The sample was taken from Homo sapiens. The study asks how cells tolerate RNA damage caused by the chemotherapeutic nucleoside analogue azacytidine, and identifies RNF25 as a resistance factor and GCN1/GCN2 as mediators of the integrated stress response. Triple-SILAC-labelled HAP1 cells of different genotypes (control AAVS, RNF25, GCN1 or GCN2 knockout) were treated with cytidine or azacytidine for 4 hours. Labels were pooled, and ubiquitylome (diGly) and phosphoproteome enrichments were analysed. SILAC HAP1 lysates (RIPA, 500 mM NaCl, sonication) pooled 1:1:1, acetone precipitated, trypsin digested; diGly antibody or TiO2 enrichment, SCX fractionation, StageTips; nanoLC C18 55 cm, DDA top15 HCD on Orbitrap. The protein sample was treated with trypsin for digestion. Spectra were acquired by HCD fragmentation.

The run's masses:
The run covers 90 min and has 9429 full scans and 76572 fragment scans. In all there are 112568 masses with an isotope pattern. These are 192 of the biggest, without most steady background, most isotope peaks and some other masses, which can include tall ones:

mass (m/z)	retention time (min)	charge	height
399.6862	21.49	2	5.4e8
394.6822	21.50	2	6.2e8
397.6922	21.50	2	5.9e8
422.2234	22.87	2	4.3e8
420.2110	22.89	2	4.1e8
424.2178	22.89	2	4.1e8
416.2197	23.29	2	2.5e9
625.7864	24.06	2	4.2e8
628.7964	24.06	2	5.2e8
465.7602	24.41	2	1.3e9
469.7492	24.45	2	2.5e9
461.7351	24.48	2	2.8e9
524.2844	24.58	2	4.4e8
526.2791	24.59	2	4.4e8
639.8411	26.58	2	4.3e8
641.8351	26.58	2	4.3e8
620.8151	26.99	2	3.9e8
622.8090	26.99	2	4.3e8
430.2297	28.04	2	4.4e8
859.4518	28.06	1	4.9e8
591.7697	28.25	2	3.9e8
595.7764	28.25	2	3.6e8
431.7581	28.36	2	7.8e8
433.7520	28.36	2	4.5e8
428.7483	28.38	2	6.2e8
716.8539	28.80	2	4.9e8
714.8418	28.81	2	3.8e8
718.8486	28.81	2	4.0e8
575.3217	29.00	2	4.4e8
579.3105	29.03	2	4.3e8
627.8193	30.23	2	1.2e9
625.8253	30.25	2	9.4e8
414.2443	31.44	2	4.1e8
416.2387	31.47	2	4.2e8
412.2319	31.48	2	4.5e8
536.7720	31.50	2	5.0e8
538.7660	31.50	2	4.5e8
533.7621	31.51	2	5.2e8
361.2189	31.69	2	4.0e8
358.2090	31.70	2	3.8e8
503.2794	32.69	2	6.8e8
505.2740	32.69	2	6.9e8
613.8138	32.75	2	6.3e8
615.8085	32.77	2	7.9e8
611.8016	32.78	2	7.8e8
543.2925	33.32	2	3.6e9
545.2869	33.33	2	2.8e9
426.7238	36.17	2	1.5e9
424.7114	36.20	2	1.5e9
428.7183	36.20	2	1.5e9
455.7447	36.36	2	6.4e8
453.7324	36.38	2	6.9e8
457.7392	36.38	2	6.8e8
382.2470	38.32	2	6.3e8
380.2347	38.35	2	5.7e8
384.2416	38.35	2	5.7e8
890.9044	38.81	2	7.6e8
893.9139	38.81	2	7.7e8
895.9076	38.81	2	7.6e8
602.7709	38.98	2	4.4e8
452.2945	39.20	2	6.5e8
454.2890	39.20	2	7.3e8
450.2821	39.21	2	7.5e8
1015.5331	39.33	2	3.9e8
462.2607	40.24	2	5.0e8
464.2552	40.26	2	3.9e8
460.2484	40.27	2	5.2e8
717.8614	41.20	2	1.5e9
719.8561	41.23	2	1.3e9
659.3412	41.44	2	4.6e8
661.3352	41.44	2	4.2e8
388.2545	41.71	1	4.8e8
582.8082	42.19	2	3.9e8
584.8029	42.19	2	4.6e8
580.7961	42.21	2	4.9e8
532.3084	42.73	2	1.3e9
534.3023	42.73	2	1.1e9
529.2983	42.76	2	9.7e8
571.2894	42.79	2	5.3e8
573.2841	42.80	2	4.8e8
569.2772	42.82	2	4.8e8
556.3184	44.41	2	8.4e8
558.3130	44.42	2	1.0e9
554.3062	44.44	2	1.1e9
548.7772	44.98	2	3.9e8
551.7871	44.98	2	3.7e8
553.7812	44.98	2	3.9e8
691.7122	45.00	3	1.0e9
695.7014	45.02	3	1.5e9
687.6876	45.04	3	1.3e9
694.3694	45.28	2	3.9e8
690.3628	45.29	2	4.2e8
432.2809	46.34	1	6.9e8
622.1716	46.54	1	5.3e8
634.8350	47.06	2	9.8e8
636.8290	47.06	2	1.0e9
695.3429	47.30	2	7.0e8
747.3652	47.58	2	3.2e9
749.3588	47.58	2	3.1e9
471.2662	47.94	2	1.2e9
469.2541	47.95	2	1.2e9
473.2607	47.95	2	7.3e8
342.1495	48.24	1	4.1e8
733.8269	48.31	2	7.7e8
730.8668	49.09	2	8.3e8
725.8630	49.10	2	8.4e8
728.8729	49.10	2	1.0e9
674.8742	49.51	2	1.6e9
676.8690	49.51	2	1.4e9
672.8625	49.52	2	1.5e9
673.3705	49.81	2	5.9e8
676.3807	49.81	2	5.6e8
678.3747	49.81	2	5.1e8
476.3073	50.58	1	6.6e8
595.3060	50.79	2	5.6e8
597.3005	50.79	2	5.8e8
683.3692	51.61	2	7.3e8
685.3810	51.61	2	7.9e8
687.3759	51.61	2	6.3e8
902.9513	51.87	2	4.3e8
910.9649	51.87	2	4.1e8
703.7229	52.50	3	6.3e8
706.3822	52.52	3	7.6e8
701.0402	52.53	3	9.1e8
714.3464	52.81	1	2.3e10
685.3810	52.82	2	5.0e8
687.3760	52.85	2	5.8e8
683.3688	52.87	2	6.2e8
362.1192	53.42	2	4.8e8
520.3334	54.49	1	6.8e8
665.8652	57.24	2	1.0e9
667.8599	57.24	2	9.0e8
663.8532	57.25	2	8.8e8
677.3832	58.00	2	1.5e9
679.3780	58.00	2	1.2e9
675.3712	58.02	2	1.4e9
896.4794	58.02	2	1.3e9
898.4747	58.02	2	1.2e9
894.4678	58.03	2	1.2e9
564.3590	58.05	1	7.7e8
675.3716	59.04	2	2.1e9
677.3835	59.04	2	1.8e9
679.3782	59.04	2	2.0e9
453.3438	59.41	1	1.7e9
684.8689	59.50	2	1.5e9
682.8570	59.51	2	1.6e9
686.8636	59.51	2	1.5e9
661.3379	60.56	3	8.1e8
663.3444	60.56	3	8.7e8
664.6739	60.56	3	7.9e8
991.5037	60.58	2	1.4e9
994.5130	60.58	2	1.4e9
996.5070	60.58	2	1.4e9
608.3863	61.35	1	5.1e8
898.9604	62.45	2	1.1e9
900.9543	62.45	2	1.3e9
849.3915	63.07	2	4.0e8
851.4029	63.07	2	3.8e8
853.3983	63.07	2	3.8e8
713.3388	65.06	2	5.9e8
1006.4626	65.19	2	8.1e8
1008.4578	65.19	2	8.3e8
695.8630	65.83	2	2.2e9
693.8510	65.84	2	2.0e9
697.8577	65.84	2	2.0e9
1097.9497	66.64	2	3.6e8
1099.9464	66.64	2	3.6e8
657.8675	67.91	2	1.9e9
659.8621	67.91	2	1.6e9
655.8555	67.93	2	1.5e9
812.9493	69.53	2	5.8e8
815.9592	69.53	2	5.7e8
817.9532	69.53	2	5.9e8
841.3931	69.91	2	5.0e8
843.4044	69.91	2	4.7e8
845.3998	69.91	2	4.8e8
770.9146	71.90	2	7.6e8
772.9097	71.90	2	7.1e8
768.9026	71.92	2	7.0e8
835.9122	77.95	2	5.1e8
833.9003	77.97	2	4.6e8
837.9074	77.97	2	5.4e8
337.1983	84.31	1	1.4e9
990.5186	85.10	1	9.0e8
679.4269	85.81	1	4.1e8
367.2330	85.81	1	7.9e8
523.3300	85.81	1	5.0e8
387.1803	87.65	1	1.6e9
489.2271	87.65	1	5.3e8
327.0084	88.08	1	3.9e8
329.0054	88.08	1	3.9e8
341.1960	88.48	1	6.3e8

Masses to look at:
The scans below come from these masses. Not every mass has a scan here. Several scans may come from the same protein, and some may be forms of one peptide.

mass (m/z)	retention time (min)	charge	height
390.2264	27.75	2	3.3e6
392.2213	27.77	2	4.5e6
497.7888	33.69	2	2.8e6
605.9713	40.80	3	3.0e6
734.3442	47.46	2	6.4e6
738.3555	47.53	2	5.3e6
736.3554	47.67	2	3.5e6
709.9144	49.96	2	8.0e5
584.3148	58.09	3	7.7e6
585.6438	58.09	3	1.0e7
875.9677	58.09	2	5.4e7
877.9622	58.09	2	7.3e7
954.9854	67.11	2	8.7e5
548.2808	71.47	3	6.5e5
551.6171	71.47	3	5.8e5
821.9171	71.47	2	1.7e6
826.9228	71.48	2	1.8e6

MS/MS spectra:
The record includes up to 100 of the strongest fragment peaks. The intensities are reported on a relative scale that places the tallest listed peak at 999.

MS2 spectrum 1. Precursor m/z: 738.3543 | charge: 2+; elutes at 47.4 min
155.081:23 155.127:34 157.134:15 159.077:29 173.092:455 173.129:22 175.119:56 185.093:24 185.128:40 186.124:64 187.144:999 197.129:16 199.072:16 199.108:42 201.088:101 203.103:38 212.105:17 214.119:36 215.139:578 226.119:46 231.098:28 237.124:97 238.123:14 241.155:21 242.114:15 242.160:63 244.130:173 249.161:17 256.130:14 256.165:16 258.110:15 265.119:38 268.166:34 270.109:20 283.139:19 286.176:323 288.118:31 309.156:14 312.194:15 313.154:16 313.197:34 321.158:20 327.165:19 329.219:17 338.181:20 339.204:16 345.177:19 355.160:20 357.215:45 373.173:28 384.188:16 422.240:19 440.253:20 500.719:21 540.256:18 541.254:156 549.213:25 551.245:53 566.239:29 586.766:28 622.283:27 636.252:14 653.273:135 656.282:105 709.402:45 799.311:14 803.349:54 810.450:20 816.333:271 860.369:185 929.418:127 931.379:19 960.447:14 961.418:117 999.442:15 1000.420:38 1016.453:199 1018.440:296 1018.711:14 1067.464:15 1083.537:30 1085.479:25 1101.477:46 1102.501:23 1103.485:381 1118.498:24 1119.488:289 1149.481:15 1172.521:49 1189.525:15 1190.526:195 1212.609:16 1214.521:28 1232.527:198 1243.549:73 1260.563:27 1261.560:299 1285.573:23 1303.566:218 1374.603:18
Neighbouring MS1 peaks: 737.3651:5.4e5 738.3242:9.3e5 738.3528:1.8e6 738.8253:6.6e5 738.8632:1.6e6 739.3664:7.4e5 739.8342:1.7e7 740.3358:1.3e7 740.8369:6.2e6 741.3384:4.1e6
Top candidate: TLAATGTGFDC[+125.0477]ASK[+8.0142], probability 0.90
From: Ornithine decarboxylase (ODC1, P11926)
Ions assigned: 155.127 y1 +K[+8.0142], 242.160 y2 +S, 313.197 y3 +A, 541.254 y4 +C[+125.0477], 656.282 y5 +D, 803.349 y6 +F, 860.369 y7 +G, 961.418 y8 +T, 1018.440 y9 +G, 1119.488 y10 +T, 1190.526 y11 +A, 1261.560 y12 +A, 215.139 b2 +TL, 286.176 b3 +A, 357.215 b4 +A, 1000.420 y9-H2O, 500.719 y9-H2O²⁺, 1101.477 y10-H2O, 551.245 y10-H2O²⁺, 1172.521 y11-H2O, 586.766 y11-H2O²⁺, 1243.549 y12-H2O, 622.283 y12-H2O²⁺, 197.129 b2-H2O, 268.166 b3-H2O, 339.204 b4-H2O, 440.253 b5-H2O, 1303.566 b13-H2O, 187.144 a2, 329.219 a4, 155.081 int(AT-H2O), 157.134 int(LA-CO), 159.077 int(TG), 173.092 int(AT), 185.128 int(LA), 226.119 int(AAT-H2O), 244.130 int(AAT), 256.165 int(LAA)

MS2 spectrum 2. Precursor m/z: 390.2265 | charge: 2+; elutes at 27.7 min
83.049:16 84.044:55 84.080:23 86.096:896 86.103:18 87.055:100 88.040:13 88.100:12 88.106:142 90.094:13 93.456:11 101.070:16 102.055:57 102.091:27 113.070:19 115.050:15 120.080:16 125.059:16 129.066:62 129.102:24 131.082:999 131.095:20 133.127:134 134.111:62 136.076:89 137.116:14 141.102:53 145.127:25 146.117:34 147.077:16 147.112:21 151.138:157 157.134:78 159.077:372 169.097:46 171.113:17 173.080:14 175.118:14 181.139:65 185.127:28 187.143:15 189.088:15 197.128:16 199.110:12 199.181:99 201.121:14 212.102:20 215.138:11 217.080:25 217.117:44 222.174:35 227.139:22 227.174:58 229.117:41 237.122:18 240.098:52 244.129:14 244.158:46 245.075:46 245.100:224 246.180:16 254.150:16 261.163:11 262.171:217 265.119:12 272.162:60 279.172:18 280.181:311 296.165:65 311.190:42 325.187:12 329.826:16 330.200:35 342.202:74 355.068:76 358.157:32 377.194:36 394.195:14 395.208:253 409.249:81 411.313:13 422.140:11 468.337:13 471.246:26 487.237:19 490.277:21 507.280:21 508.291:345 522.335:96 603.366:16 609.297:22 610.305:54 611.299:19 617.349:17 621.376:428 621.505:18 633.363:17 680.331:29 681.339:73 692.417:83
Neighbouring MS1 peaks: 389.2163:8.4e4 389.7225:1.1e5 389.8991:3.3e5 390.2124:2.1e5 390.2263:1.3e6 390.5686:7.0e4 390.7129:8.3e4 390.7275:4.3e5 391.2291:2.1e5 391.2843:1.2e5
Top candidate: SALLDEK[+4.0251], probability 0.99
From: Myosin-10 (MYH10, P35580) (or a close relative)
Ions assigned: 151.138 y1 +K[+4.0251], 280.181 y2 +E, 395.208 y3 +D, 508.291 y4 +L, 621.376 y5 +L, 311.190 y5²⁺, 692.417 y6 +A, 159.077 b2 +SA, 272.162 b3 +L, 133.127 y1-H2O, 134.111 y1-NH3, 262.171 y2-H2O, 377.194 y3-H2O, 490.277 y4-H2O, 603.366 y5-H2O, 254.150 b3-H2O, 611.299 b6-H2O, 131.082 a2, 157.134 int(AL-CO), 185.127 int(AL), 199.181 int(LL-CO), 217.080 int(DE-CO), 227.174 int(LL), 229.117 int(LD), 245.075 int(DE), 342.202 int(LLD), 471.246 int(LLDE), 84.044 imm(E-H2O), 86.096 imm(L/I), 88.040 imm(D), 102.055 imm(E)

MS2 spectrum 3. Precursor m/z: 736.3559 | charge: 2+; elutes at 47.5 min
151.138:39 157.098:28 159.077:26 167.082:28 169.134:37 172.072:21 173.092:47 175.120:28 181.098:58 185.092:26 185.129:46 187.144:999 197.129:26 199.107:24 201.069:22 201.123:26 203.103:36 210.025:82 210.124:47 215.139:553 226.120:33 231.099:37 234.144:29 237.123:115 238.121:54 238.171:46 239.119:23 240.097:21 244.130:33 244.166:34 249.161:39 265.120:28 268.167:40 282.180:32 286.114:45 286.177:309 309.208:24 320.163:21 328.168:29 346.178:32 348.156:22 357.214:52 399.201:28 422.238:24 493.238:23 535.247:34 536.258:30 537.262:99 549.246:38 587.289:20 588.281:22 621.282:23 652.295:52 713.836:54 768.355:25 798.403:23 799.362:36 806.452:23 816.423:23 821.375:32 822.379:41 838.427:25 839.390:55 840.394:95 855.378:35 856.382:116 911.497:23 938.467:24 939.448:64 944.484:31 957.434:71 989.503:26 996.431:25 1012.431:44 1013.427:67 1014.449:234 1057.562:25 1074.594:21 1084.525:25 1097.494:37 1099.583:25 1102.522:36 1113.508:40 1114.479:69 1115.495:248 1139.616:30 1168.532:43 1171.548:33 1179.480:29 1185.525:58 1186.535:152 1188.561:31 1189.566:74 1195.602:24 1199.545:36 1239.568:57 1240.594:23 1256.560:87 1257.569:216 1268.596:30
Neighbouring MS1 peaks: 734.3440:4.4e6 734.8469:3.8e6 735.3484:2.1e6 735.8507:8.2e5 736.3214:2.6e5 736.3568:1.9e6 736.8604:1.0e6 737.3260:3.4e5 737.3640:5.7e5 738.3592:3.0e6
Relative to scan 1, this peptide measures about 4.00 Da lighter. The peaks in common include that scan's b2, b3 and b4. Shifted by that mass: that scan's y2 to 238.171, y3 to 309.208, y4 to 537.262, y5 to 652.295, y6 to 799.362.
Top candidate: TLAATGTGFDC[+125.0477]ASK[+4.0251], probability 0.90
From: Ornithine decarboxylase (ODC1, P11926)
Ions assigned: 151.138 y1 +K[+4.0251], 238.171 y2 +S, 309.208 y3 +A, 537.262 y4 +C[+125.0477], 652.295 y5 +D, 799.362 y6 +F, 856.382 y7 +G, 957.434 y8 +T, 1014.449 y9 +G, 1115.495 y10 +T, 1186.535 y11 +A, 1257.569 y12 +A, 215.139 b2 +TL, 286.177 b3 +A, 357.214 b4 +A, 996.431 y9-H2O, 1097.494 y10-H2O, 549.246 y10-H2O²⁺, 1168.532 y11-H2O, 1239.568 y12-H2O, 197.129 b2-H2O, 268.167 b3-H2O, 187.144 a2, 159.077 int(TG), 173.092 int(AT), 185.129 int(LA), 226.120 int(AAT-H2O), 244.130 int(AAT)

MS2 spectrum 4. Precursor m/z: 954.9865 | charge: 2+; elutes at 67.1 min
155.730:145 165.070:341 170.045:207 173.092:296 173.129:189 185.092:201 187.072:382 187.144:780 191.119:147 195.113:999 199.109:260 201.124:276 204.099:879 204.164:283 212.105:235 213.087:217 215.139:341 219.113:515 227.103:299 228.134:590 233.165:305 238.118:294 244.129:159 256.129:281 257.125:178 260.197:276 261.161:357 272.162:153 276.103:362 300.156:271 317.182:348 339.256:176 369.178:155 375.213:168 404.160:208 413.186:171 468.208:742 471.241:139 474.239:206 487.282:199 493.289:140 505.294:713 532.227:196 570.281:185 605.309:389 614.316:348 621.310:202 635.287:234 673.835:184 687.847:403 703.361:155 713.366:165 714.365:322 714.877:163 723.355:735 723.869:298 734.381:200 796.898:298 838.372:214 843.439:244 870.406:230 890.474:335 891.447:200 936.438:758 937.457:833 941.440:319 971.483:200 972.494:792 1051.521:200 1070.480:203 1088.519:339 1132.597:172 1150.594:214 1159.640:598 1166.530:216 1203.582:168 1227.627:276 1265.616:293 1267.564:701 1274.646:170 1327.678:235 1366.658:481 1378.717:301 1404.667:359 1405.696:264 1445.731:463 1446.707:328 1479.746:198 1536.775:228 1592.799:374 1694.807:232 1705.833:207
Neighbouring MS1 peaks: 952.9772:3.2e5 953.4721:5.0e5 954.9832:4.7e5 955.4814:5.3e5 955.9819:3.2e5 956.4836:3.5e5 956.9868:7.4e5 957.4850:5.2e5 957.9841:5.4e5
Top candidate: TAAK[+4.0251]EPPGSEPSAFAFLNA, probability 0.99
From: AP-4 complex accessory subunit Tepsin (TEPSIN, Q96N21)
Ions assigned: 204.099 y2 +NA, 317.182 y3 +L, 1404.667 y14, 173.092 b2 +TA, 244.129 b3 +A, 505.294 b5 +K[+4.0251]E, 843.439 b9, 972.494 b10 +E, 1227.627 b13 +PSA, 614.316 b13²⁺, 687.847 b14²⁺ +F, 1445.731 b15 +A, 723.355 b15²⁺, 1592.799 b16 +F, 796.898 b16²⁺, 187.072 y2-NH3, 300.156 y3-NH3, 487.282 b5-H2O, 1051.521 b11-H2O, 570.281 b12-NH3²⁺, 605.309 b13-H2O²⁺, 714.365 b15-H2O²⁺, 238.118 int(PSA-H2O), 256.129 int(PSA), 468.208 int(PPGSE)

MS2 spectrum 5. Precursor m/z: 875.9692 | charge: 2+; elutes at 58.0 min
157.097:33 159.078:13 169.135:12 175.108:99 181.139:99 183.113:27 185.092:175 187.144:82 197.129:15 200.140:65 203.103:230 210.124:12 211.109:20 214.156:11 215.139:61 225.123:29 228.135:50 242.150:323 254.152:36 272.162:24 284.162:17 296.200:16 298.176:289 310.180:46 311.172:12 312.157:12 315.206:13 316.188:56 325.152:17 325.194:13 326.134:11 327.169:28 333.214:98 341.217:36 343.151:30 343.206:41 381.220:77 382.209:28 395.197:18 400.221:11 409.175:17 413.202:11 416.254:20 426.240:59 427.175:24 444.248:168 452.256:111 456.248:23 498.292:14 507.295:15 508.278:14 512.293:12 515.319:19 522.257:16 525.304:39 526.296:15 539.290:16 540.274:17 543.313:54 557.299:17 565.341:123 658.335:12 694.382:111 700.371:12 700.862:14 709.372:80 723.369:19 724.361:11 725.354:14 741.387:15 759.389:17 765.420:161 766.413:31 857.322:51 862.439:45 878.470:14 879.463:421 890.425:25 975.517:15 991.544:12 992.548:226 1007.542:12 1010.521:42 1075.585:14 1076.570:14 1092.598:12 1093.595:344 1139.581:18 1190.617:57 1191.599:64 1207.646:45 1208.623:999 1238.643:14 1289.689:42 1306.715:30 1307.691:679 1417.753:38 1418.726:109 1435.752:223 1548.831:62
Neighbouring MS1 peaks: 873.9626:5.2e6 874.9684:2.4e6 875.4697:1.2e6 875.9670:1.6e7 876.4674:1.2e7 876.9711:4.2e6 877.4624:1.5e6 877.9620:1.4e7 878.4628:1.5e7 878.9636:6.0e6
Top candidate: TTLQVDTLNAELAAER[+6.0201], probability 0.99
From: Myosin-10 (MYH10, P35580)
Ions assigned: 181.139 y1 +R[+6.0201], 310.180 y2 +E, 381.220 y3 +A, 452.256 y4 +A, 565.341 y5 +L, 694.382 y6 +E, 765.420 y7 +A, 879.463 y8 +N, 992.548 y9 +L, 1093.595 y10 +T, 1208.623 y11 +D, 1307.691 y12 +V, 1435.752 y13 +Q, 1548.831 y14 +L, 203.103 b2 +TT, 316.188 b3 +L, 444.248 b4 +Q, 543.313 b5 +V, 658.335 b6 +D, 759.389 b7 +T, 862.439 y8-NH3, 975.517 y9-NH3, 1075.585 y10-H2O, 1076.570 y10-NH3, 1190.617 y11-H2O, 1191.599 y11-NH3, 1289.689 y12-H2O, 1418.726 y13-NH3, 709.372 y13-H2O²⁺, 766.413 y14-NH3²⁺, 185.092 b2-H2O, 298.176 b3-H2O, 525.304 b5-H2O, 175.108 a2, 416.254 a4, 515.319 a5, 187.144 int(TL-CO), 197.129 int(TL-H2O), 200.140 int(QV-CO), 214.156 int(LQ-CO), 215.139 int(TL), 228.135 int(QV), 242.150 int(LQ), 341.217 int(LQV), 400.221 int(TLNA), 456.248 int(LQVD)

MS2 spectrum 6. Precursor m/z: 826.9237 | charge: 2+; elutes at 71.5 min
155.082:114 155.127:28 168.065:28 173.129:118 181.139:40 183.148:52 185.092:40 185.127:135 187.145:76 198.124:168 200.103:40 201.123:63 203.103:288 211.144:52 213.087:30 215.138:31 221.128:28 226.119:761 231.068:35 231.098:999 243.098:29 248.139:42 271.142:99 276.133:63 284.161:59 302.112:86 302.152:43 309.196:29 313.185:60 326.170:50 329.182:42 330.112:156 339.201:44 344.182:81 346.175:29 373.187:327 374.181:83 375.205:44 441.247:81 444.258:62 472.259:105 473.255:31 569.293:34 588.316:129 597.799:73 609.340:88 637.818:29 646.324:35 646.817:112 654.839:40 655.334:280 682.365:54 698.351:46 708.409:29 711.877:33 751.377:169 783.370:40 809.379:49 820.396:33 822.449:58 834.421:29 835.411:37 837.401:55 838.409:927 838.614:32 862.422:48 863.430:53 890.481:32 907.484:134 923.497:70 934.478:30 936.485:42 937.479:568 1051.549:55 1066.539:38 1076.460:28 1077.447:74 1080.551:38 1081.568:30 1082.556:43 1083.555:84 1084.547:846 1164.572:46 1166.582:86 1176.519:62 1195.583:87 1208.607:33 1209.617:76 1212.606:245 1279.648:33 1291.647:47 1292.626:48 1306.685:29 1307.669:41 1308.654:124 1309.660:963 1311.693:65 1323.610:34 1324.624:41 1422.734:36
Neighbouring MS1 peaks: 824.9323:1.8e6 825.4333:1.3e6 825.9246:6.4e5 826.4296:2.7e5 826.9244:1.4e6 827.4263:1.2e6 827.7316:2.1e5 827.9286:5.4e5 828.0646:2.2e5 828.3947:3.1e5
Top candidate: TELPQFVSYFQQR[+10.0083], probability 0.99
From: Tubulin--tyrosine ligase-like protein 12 (TTLL12, Q14166)
Ions assigned: 185.127 y1 +R[+10.0083], 313.185 y2 +Q, 441.247 y3 +Q, 588.316 y4 +F, 751.377 y5 +Y, 838.409 y6 +S, 937.479 y7 +V, 1084.547 y8 +F, 1309.660 y10 +PQ, 655.334 y10²⁺, 1422.734 y11 +L, 711.877 y11²⁺, 231.098 b2 +TE, 344.182 b3 +L, 569.293 b5 +PQ, 1212.606 b10, 820.396 y6-H2O, 1066.539 y8-H2O, 597.799 y9-H2O²⁺, 1291.647 y10-H2O, 1292.626 y10-NH3, 646.324 y10-H2O²⁺, 646.817 y10-NH3²⁺, 213.087 b2-H2O, 326.170 b3-H2O, 698.351 b6-H2O, 203.103 a2, 183.148 int(LP-CO), 198.124 int(PQ-CO), 211.144 int(LP), 226.119 int(PQ), 248.139 int(QF-CO), 276.133 int(QF), 339.201 int(LPQ), 373.187 int(PQF), 375.205 int(QFV), 472.259 int(PQFV)

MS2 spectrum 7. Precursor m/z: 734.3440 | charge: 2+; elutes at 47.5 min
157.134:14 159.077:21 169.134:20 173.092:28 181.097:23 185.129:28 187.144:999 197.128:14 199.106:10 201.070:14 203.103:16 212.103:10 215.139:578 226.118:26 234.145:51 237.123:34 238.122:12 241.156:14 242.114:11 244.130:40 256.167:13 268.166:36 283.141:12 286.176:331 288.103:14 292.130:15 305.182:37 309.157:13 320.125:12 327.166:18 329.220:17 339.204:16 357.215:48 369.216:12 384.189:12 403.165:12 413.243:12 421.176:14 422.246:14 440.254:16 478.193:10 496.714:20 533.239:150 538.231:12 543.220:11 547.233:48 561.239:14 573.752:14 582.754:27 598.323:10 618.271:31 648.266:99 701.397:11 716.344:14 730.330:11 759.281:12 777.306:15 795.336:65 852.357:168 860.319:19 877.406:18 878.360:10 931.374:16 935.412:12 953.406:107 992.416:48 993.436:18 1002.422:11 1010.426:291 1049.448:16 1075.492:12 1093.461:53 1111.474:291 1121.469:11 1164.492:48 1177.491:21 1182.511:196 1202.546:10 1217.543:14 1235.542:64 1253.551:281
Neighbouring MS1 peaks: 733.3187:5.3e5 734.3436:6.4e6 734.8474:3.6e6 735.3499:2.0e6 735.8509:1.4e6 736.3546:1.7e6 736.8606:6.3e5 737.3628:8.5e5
Relative to scan 3, this peptide measures about 4.02 Da lighter. Recurring here: scan 3's b2, b3 and b4. Shifted by that mass: scan 3's y2 to 234.145, y3 to 305.182, y4 to 533.239, y5 to 648.266, y6 to 795.336.
Top candidate: TLAATGTGFDC[+125.0477]ASK, probability 0.90
From: Ornithine decarboxylase (ODC1, P11926)
Ions assigned: 234.145 y2 +SK, 305.182 y3 +A, 533.239 y4 +C[+125.0477], 648.266 y5 +D, 795.336 y6 +F, 852.357 y7 +G, 953.406 y8 +T, 1010.426 y9 +G, 1111.474 y10 +T, 1182.511 y11 +A, 1253.551 y12 +A, 215.139 b2 +TL, 286.176 b3 +A, 357.215 b4 +A, 992.416 y9-H2O, 496.714 y9-H2O²⁺, 1093.461 y10-H2O, 547.233 y10-H2O²⁺, 1164.492 y11-H2O, 582.754 y11-H2O²⁺, 1235.542 y12-H2O, 618.271 y12-H2O²⁺, 197.128 b2-H2O, 268.166 b3-H2O, 339.204 b4-H2O, 440.254 b5-H2O, 598.323 b7-H2O, 187.144 a2, 329.220 a4, 157.134 int(LA-CO), 159.077 int(TG), 173.092 int(AT), 185.129 int(LA), 226.118 int(AAT-H2O), 244.130 int(AAT), 256.167 int(LAA), 320.125 int(GFD)

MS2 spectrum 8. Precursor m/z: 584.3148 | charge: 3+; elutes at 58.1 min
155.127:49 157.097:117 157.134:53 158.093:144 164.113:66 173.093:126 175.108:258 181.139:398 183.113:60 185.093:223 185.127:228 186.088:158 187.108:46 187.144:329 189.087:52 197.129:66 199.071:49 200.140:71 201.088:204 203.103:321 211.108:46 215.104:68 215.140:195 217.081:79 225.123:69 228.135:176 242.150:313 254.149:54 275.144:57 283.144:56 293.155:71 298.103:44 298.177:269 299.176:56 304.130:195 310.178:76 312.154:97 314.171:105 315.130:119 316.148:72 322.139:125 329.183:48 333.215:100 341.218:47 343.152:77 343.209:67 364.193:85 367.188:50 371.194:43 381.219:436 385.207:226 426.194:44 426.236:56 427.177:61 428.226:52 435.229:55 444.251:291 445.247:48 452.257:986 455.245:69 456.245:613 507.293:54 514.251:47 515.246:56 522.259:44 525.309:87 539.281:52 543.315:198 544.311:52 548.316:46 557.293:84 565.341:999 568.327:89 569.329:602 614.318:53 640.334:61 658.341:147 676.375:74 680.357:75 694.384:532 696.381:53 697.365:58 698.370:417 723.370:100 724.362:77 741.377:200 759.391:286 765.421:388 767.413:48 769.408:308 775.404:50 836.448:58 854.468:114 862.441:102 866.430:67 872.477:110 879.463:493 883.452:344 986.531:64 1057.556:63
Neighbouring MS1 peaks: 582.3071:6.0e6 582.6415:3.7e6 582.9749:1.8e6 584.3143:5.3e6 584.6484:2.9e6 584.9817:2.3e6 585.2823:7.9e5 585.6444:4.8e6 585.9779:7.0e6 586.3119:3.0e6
Same neutral mass as scan 5, in a different charge state and at about the same time. The peaks in common include that scan's b7, y1, y3, y4, y5, y6, y7 and y8.
Top candidate: TTLQVDTLNAELAAER[+6.0201], probability 0.99
From: Myosin-10 (MYH10, P35580)
Ions assigned: 181.139 y1 +R[+6.0201], 381.219 y3 +AE, 452.257 y4 +A, 565.341 y5 +L, 694.384 y6 +E, 765.421 y7 +A, 879.463 y8 +N, 203.103 b2 +TT, 444.251 b4 +LQ, 543.315 b5 +V, 658.341 b6 +D, 759.391 b7 +T, 872.477 b8 +L, 1057.556 b10 +NA, 164.113 y1-NH3, 293.155 y2-NH3, 364.193 y3-NH3, 435.229 y4-NH3, 548.316 y5-NH3, 676.375 y6-H2O, 862.441 y8-NH3, 185.093 b2-H2O, 298.177 b3-H2O, 426.236 b4-H2O, 525.309 b5-H2O, 640.334 b6-H2O, 741.377 b7-H2O, 854.468 b8-H2O, 175.108 a2, 157.134 int(LA-CO), 158.093 int(NA-CO), 173.093 int(AE-CO), 185.127 int(LA), 186.088 int(NA), 187.108 int(VD-CO), 187.144 int(TL-CO), 189.087 int(DT-CO), 197.129 int(TL-H2O), 199.071 int(DT-H2O), 200.140 int(QV-CO), 201.088 int(AE), 215.104 int(VD), 215.140 int(TL), 217.081 int(DT), 228.135 int(QV), 242.150 int(LQ), 314.171 int(AEL), 315.130 int(NAE), 316.148 int(VDT), 329.183 int(TLN), 341.218 int(LQV), 385.207 int(AELA), 456.245 int(LQVD)

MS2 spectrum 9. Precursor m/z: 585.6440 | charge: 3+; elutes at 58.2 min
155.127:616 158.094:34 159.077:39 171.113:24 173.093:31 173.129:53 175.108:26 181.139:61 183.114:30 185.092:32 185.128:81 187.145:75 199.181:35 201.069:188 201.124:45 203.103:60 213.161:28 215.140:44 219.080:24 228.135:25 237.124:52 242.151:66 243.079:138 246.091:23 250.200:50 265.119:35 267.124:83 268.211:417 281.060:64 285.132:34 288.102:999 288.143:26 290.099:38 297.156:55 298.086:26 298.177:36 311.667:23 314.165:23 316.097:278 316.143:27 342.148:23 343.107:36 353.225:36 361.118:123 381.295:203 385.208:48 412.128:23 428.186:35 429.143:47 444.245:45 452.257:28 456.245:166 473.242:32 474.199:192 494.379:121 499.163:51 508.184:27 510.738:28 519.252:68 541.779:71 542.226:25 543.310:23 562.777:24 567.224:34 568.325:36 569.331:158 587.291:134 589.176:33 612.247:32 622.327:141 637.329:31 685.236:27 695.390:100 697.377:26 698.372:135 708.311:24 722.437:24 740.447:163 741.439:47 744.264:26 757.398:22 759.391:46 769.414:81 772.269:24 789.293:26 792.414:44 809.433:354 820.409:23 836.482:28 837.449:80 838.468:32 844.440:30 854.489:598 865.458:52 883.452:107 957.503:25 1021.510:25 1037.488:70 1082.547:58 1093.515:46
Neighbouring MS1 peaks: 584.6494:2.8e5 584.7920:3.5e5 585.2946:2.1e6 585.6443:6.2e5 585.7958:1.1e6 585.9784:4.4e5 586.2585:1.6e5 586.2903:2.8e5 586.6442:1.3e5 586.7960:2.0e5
Relative to scan 5, the neutral mass is about 3.99 Da heavier. Shared peaks include scan 5's b2, b4, b5 and b7. Shifted by that mass: that scan's y1 to 185.128, y3 to 385.208, y4 to 456.245, y5 to 569.331, y6 to 698.372.
Top candidate: TTLQVDTLNAELAAER[+10.0083], probability 0.90
From: Myosin-10 (MYH10, P35580)
Ions assigned: 185.128 y1 +R[+10.0083], 385.208 y3 +AE, 456.245 y4 +A, 569.331 y5 +L, 698.372 y6 +E, 769.414 y7 +A, 883.452 y8 +N, 203.103 b2 +TT, 444.245 b4 +LQ, 543.310 b5 +V, 759.391 b7 +DT, 185.092 b2-H2O, 298.177 b3-H2O, 175.108 a2

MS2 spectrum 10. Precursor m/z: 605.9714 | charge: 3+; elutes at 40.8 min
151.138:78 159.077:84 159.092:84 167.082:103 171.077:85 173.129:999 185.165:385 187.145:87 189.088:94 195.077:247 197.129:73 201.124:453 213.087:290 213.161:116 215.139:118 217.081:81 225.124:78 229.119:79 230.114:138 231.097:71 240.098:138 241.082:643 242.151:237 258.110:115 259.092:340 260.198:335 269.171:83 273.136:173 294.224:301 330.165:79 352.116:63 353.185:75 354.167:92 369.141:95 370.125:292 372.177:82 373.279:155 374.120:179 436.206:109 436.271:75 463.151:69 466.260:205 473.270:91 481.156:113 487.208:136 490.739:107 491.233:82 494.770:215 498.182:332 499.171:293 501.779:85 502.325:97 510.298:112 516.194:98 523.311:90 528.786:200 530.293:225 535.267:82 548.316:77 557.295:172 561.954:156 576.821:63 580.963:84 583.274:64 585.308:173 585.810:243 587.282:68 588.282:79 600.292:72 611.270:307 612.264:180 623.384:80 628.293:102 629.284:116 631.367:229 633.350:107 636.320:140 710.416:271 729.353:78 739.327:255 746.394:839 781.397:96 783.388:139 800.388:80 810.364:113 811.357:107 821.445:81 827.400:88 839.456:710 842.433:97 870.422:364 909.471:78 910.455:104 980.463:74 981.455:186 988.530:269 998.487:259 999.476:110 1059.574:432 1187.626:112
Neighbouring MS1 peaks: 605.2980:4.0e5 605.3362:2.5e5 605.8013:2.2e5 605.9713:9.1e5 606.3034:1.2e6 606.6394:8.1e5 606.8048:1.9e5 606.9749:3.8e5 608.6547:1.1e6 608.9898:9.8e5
Top candidate: QEEELQAK[+114.0429]DEELLK, probability 0.99
From: Myosin-10 (MYH10, P35580)
Ions assigned: 260.198 y2 +LK, 373.279 y3 +L, 187.145 y3²⁺, 502.325 y4 +E, 631.367 y5 +E, 746.394 y6 +D, 988.530 y7 +K[+114.0429], 494.770 y7²⁺, 1059.574 y8 +A, 530.293 y8²⁺, 1187.626 y9 +Q, 258.110 b2 +QE, 516.194 b4 +EE, 629.284 b5 +L, 585.308 y9-H2O²⁺, 585.810 y9-NH3²⁺, 240.098 b2-H2O, 241.082 b2-NH3, 369.141 b3-H2O, 370.125 b3-NH3, 498.182 b4-H2O, 499.171 b4-NH3, 611.270 b5-H2O, 739.327 b6-H2O, 810.364 b7-H2O, 811.357 b7-NH3, 230.114 a2, 600.292 precursor-NH3³⁺, 354.167 int(EEL-H2O), 372.177 int(EEL), 374.120 int(DEE), 487.208 int(DEEL)

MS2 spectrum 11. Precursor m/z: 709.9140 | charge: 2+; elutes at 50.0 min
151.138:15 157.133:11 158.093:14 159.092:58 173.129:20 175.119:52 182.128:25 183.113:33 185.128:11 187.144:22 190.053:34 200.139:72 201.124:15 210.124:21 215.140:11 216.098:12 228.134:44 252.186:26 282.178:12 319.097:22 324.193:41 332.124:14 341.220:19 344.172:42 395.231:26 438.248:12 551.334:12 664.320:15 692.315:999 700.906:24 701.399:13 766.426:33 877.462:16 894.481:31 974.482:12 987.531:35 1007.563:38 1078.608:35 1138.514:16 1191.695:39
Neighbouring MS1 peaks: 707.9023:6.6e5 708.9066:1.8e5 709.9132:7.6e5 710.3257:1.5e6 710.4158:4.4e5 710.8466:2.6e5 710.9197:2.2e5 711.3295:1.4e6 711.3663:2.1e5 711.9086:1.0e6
Top candidate: QVLALQSQLADTK[+4.0251], probability 0.99
From: Myosin-10 (MYH10, P35580)
Ions assigned: 151.138 y1 +K[+4.0251], 252.186 y2 +T, 438.248 y4 +AD, 551.334 y5 +L, 766.426 y7 +SQ, 894.481 y8 +Q, 1007.563 y9 +L, 1078.608 y10 +A, 1191.695 y11 +L, 228.134 b2 +QV, 341.220 b3 +L, 877.462 y8-NH3, 210.124 b2-H2O, 324.193 b3-NH3, 395.231 b4-NH3, 200.139 a2, 700.906 precursor-H2O²⁺, 701.399 precursor-NH3²⁺

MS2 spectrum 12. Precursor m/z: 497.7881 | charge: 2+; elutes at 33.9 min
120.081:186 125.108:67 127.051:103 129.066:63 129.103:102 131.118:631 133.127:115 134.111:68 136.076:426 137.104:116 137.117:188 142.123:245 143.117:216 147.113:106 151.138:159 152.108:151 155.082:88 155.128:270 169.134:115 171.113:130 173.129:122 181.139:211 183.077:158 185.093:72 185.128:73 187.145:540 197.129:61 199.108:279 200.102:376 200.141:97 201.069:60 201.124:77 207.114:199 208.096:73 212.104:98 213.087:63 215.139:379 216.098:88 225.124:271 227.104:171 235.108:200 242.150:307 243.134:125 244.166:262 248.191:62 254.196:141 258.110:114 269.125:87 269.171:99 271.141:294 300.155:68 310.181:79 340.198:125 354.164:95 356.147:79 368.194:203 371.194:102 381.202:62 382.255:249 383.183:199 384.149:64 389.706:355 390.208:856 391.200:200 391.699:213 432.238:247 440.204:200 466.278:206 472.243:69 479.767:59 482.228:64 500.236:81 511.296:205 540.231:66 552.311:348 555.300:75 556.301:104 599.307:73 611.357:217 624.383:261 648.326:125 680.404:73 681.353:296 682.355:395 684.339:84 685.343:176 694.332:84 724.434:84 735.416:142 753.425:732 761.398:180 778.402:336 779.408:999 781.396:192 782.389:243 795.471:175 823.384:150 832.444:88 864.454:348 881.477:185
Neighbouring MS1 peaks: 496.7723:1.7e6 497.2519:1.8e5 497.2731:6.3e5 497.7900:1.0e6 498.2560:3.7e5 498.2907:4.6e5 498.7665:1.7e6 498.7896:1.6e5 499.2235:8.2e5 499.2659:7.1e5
Top candidate: LQELEGAVK[+8.0142], probability 0.99
From: Myosin-10 (MYH10, P35580)
Ions assigned: 155.128 y1 +K[+8.0142], 254.196 y2 +V, 382.255 y4 +GA, 511.296 y5 +E, 624.383 y6 +L, 753.425 y7 +E, 881.477 y8 +Q, 242.150 b2 +LQ, 371.194 b3 +E, 137.117 y1-H2O, 735.416 y7-H2O, 864.454 y8-NH3, 432.238 y8-H2O²⁺, 225.124 b2-NH3, 354.164 b3-NH3

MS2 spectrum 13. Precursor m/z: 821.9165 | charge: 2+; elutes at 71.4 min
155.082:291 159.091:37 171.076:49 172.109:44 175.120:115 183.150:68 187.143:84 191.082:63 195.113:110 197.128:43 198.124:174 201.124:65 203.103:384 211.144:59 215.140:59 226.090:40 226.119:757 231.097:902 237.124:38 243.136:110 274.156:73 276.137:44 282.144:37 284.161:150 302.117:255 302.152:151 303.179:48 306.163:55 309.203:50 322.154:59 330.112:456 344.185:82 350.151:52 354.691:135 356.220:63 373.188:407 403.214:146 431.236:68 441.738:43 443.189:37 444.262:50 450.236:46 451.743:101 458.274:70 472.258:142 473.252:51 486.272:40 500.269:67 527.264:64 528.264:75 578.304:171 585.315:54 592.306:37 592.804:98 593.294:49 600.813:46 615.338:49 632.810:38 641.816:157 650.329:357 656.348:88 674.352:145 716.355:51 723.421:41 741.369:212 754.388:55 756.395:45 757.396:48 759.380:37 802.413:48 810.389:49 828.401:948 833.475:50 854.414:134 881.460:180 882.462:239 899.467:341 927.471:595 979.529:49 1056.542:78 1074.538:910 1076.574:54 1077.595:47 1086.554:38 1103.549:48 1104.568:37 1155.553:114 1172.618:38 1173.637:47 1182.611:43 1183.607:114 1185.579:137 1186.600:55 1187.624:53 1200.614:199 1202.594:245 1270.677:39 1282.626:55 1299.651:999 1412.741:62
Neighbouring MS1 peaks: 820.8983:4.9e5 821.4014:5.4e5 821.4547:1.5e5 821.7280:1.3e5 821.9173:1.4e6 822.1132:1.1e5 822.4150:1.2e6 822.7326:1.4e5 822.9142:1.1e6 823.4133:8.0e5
Relative to scan 6, this peptide measures about 10.01 Da lighter. Shared peaks include that scan's b2 and b3. Shifted by that mass: scan 6's y2 to 303.179, y3 to 431.236, y4 to 578.304, y5 to 741.369, y6 to 828.401.
Top candidate: TELPQFVSYFQQR, probability 0.99
From: Tubulin--tyrosine ligase-like protein 12 (TTLL12, Q14166)
Ions assigned: 175.120 y1 +R, 303.179 y2 +Q, 431.236 y3 +Q, 578.304 y4 +F, 741.369 y5 +Y, 828.401 y6 +S, 927.471 y7 +V, 1074.538 y8 +F, 1202.594 y9 +Q, 1299.651 y10 +P, 650.329 y10²⁺, 1412.741 y11 +L, 231.097 b2 +TE, 344.185 b3 +L, 716.355 b6 +PQF, 810.389 y6-H2O, 1056.542 y8-H2O, 1185.579 y9-NH3, 592.804 y9-H2O²⁺, 593.294 y9-NH3²⁺, 1282.626 y10-NH3, 641.816 y10-NH3²⁺, 203.103 a2, 183.150 int(LP-CO), 198.124 int(PQ-CO), 211.144 int(LP), 215.140 int(EL-CO), 226.119 int(PQ), 243.136 int(EL), 276.137 int(QF), 373.188 int(PQF), 472.258 int(PQFV), 486.272 int(LPQF)

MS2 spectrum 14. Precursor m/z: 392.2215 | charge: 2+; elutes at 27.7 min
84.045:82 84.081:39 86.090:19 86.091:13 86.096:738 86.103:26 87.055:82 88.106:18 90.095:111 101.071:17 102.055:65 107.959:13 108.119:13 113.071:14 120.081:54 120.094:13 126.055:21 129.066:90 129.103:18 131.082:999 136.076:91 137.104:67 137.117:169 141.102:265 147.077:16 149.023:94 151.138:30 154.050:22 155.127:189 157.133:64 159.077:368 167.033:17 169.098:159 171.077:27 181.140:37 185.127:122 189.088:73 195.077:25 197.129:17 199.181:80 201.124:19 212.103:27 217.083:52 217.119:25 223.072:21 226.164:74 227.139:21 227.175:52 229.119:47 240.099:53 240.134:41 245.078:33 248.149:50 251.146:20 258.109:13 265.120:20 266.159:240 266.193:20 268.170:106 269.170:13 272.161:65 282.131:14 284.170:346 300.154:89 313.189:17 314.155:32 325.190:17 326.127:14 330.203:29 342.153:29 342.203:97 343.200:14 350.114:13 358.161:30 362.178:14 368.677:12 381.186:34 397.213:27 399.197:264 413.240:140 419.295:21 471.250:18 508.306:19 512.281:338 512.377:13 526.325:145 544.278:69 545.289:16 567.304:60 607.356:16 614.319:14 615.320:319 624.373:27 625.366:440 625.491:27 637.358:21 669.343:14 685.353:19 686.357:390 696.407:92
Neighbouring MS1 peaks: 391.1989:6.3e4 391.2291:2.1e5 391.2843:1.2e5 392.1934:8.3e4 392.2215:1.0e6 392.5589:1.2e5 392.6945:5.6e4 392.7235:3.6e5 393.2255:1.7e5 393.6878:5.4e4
Compared with scan 2, this peptide measures about 3.99 Da heavier. Recurring here: that scan's b2 and b3. Shifted by that mass: scan 2's y1 to 155.127, y2 to 284.170, y3 to 399.197, y4 to 512.281, y5 to 625.366.
Top candidate: SALLDEK[+8.0142], probability 0.99
From: Myosin-10 (MYH10, P35580) (or a close relative)
Ions assigned: 155.127 y1 +K[+8.0142], 284.170 y2 +E, 399.197 y3 +D, 512.281 y4 +L, 625.366 y5 +L, 313.189 y5²⁺, 696.407 y6 +A, 159.077 b2 +SA, 272.161 b3 +L, 137.117 y1-H2O, 266.159 y2-H2O, 381.186 y3-H2O, 607.356 y5-H2O, 131.082 a2, 157.133 int(AL-CO), 185.127 int(AL), 199.181 int(LL-CO), 201.124 int(LD-CO), 217.083 int(DE-CO), 227.175 int(LL), 229.119 int(LD), 245.078 int(DE), 342.203 int(LLD), 358.161 int(LDE), 413.240 int(ALLD), 84.045 imm(E-H2O), 86.096 imm(L/I), 102.055 imm(E)

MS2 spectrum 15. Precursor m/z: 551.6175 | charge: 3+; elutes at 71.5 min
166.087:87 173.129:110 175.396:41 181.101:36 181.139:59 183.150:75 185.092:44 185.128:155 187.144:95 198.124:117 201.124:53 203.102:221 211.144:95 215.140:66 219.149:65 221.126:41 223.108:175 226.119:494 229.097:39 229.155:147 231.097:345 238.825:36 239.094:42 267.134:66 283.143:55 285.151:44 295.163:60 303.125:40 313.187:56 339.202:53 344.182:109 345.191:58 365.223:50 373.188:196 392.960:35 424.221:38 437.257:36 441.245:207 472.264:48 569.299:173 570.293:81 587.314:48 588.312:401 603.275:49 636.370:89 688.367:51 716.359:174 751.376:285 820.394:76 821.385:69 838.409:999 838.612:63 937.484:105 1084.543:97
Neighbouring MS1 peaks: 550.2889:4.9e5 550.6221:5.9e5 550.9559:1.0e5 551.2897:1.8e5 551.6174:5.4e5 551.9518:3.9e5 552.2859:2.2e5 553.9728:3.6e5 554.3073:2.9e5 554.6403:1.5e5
The same neutral mass as scan 6, at another charge and at about the same time. The peaks in common include scan 6's y1, y2, y3, y4, y5, y6, y7 and y8.
Top candidate: TELPQFVSYFQQR[+10.0083], probability 0.99
From: Tubulin--tyrosine ligase-like protein 12 (TTLL12, Q14166)
Ions assigned: 185.128 y1 +R[+10.0083], 313.187 y2 +Q, 441.245 y3 +Q, 221.126 y3²⁺, 588.312 y4 +F, 751.376 y5 +Y, 838.409 y6 +S, 937.484 y7 +V, 1084.543 y8 +F, 231.097 b2 +TE, 344.182 b3 +L, 569.299 b5 +PQ, 716.359 b6 +F, 424.221 y3-NH3, 820.394 y6-H2O, 821.385 y6-NH3, 203.102 a2, 688.367 a6, 183.150 int(LP-CO), 198.124 int(PQ-CO), 211.144 int(LP), 226.119 int(PQ), 339.202 int(LPQ), 373.188 int(PQF)

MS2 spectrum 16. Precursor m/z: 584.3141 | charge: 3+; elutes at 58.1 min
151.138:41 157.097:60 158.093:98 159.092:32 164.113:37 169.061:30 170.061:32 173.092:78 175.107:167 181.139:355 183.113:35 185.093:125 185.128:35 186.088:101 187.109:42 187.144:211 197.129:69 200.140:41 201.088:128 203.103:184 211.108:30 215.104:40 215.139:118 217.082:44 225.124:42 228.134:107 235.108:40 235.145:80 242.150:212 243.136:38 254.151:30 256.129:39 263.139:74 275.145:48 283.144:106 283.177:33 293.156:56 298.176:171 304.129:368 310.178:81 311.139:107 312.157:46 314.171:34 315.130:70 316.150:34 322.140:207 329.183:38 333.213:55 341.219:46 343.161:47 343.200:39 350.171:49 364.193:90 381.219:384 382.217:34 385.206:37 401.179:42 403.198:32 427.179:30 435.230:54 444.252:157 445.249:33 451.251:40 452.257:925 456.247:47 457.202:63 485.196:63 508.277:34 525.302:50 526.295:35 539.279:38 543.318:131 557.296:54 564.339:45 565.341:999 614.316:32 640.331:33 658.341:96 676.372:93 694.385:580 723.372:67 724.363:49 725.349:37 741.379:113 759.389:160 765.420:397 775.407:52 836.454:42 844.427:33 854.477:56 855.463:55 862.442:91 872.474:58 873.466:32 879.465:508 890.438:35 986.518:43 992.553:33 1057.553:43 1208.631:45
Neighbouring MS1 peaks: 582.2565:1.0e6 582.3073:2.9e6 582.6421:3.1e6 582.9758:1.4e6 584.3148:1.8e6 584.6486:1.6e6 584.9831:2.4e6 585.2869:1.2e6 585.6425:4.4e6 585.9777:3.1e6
Same precursor as scan 8 and at about the same time. Shared peaks include that scan's b10, y1, y3, y4, y5, y6, y7 and y8.
Top candidate: TTLQVDTLNAELAAER[+6.0201], probability 0.99
From: Myosin-10 (MYH10, P35580)
Ions assigned: 181.139 y1 +R[+6.0201], 381.219 y3 +AE, 452.257 y4 +A, 565.341 y5 +L, 283.177 y5²⁺, 694.385 y6 +E, 765.420 y7 +A, 879.465 y8 +N, 992.553 y9 +L, 1208.631 y11 +DT, 203.103 b2 +TT, 543.318 b5 +LQV, 658.341 b6 +D, 759.389 b7 +T, 872.474 b8 +L, 986.518 b9 +N, 1057.553 b10 +A, 164.113 y1-NH3, 293.156 y2-NH3, 364.193 y3-NH3, 435.230 y4-NH3, 676.372 y6-H2O, 862.442 y8-NH3, 185.093 b2-H2O, 298.176 b3-H2O, 525.302 b5-H2O, 640.331 b6-H2O, 741.379 b7-H2O, 175.107 a2, 158.093 int(NA-CO), 173.092 int(AE-CO), 185.128 int(LA), 186.088 int(NA), 187.109 int(VD-CO), 187.144 int(TL-CO), 197.129 int(TL-H2O), 200.140 int(QV-CO), 201.088 int(AE), 215.104 int(VD), 215.139 int(TL), 217.082 int(DT), 225.124 int(EL-H2O), 228.134 int(QV), 242.150 int(LQ), 243.136 int(EL), 314.171 int(AEL), 315.130 int(NAE), 316.150 int(VDT), 329.183 int(TLN), 341.219 int(LQV), 343.161 int(QVD), 343.200 int(TLQ), 385.206 int(AELA), 456.247 int(LQVD)

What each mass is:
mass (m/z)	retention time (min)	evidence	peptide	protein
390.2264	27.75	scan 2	SALLDEK[+4.0251]	MYH10 (or a close relative)
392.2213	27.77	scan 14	SALLDEK[+8.0142]	MYH10 (or a close relative)
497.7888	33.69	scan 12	LQELEGAVK[+8.0142]	MYH10
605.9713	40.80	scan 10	QEEELQAK[+114.0429]DEELLK	MYH10
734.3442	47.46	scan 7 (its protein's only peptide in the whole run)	TLAATGTGFDC[+125.0477]ASK	ODC1 (rests on one peptide)
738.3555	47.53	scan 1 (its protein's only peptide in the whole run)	TLAATGTGFDC[+125.0477]ASK[+8.0142]	ODC1 (rests on one peptide)
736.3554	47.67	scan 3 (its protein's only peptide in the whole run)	TLAATGTGFDC[+125.0477]ASK[+4.0251]	ODC1 (rests on one peptide)
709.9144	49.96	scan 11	QVLALQSQLADTK[+4.0251]	MYH10
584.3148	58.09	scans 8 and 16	TTLQVDTLNAELAAER[+6.0201]	MYH10
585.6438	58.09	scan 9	TTLQVDTLNAELAAER[+10.0083]	MYH10
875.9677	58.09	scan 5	TTLQVDTLNAELAAER[+6.0201]	MYH10
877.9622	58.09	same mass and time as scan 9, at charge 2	TTLQVDTLNAELAAER[+10.0083]	MYH10
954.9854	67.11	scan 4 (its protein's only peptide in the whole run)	TAAK[+4.0251]EPPGSEPSAFAFLNA	TEPSIN (rests on one peptide)
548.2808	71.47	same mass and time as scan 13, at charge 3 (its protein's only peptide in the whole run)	TELPQFVSYFQQR	TTLL12 (rests on one peptide)
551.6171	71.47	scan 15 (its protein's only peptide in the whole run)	TELPQFVSYFQQR[+10.0083]	TTLL12 (rests on one peptide)
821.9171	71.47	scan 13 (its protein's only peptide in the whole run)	TELPQFVSYFQQR	TTLL12 (rests on one peptide)
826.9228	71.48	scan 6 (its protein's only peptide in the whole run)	TELPQFVSYFQQR[+10.0083]	TTLL12 (rests on one peptide)

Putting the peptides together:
- Scans 2, 5, 8, 9, 10, 11, 12, 14 and 16: 5 peptides of Myosin-10 (MYH10, P35580). These scans cover residues 850-863, 1365-1377, 1725-1731, 1762-1777 and 1801-1809 of its 1976 residues. 1 of the peptides could also come from a close relative.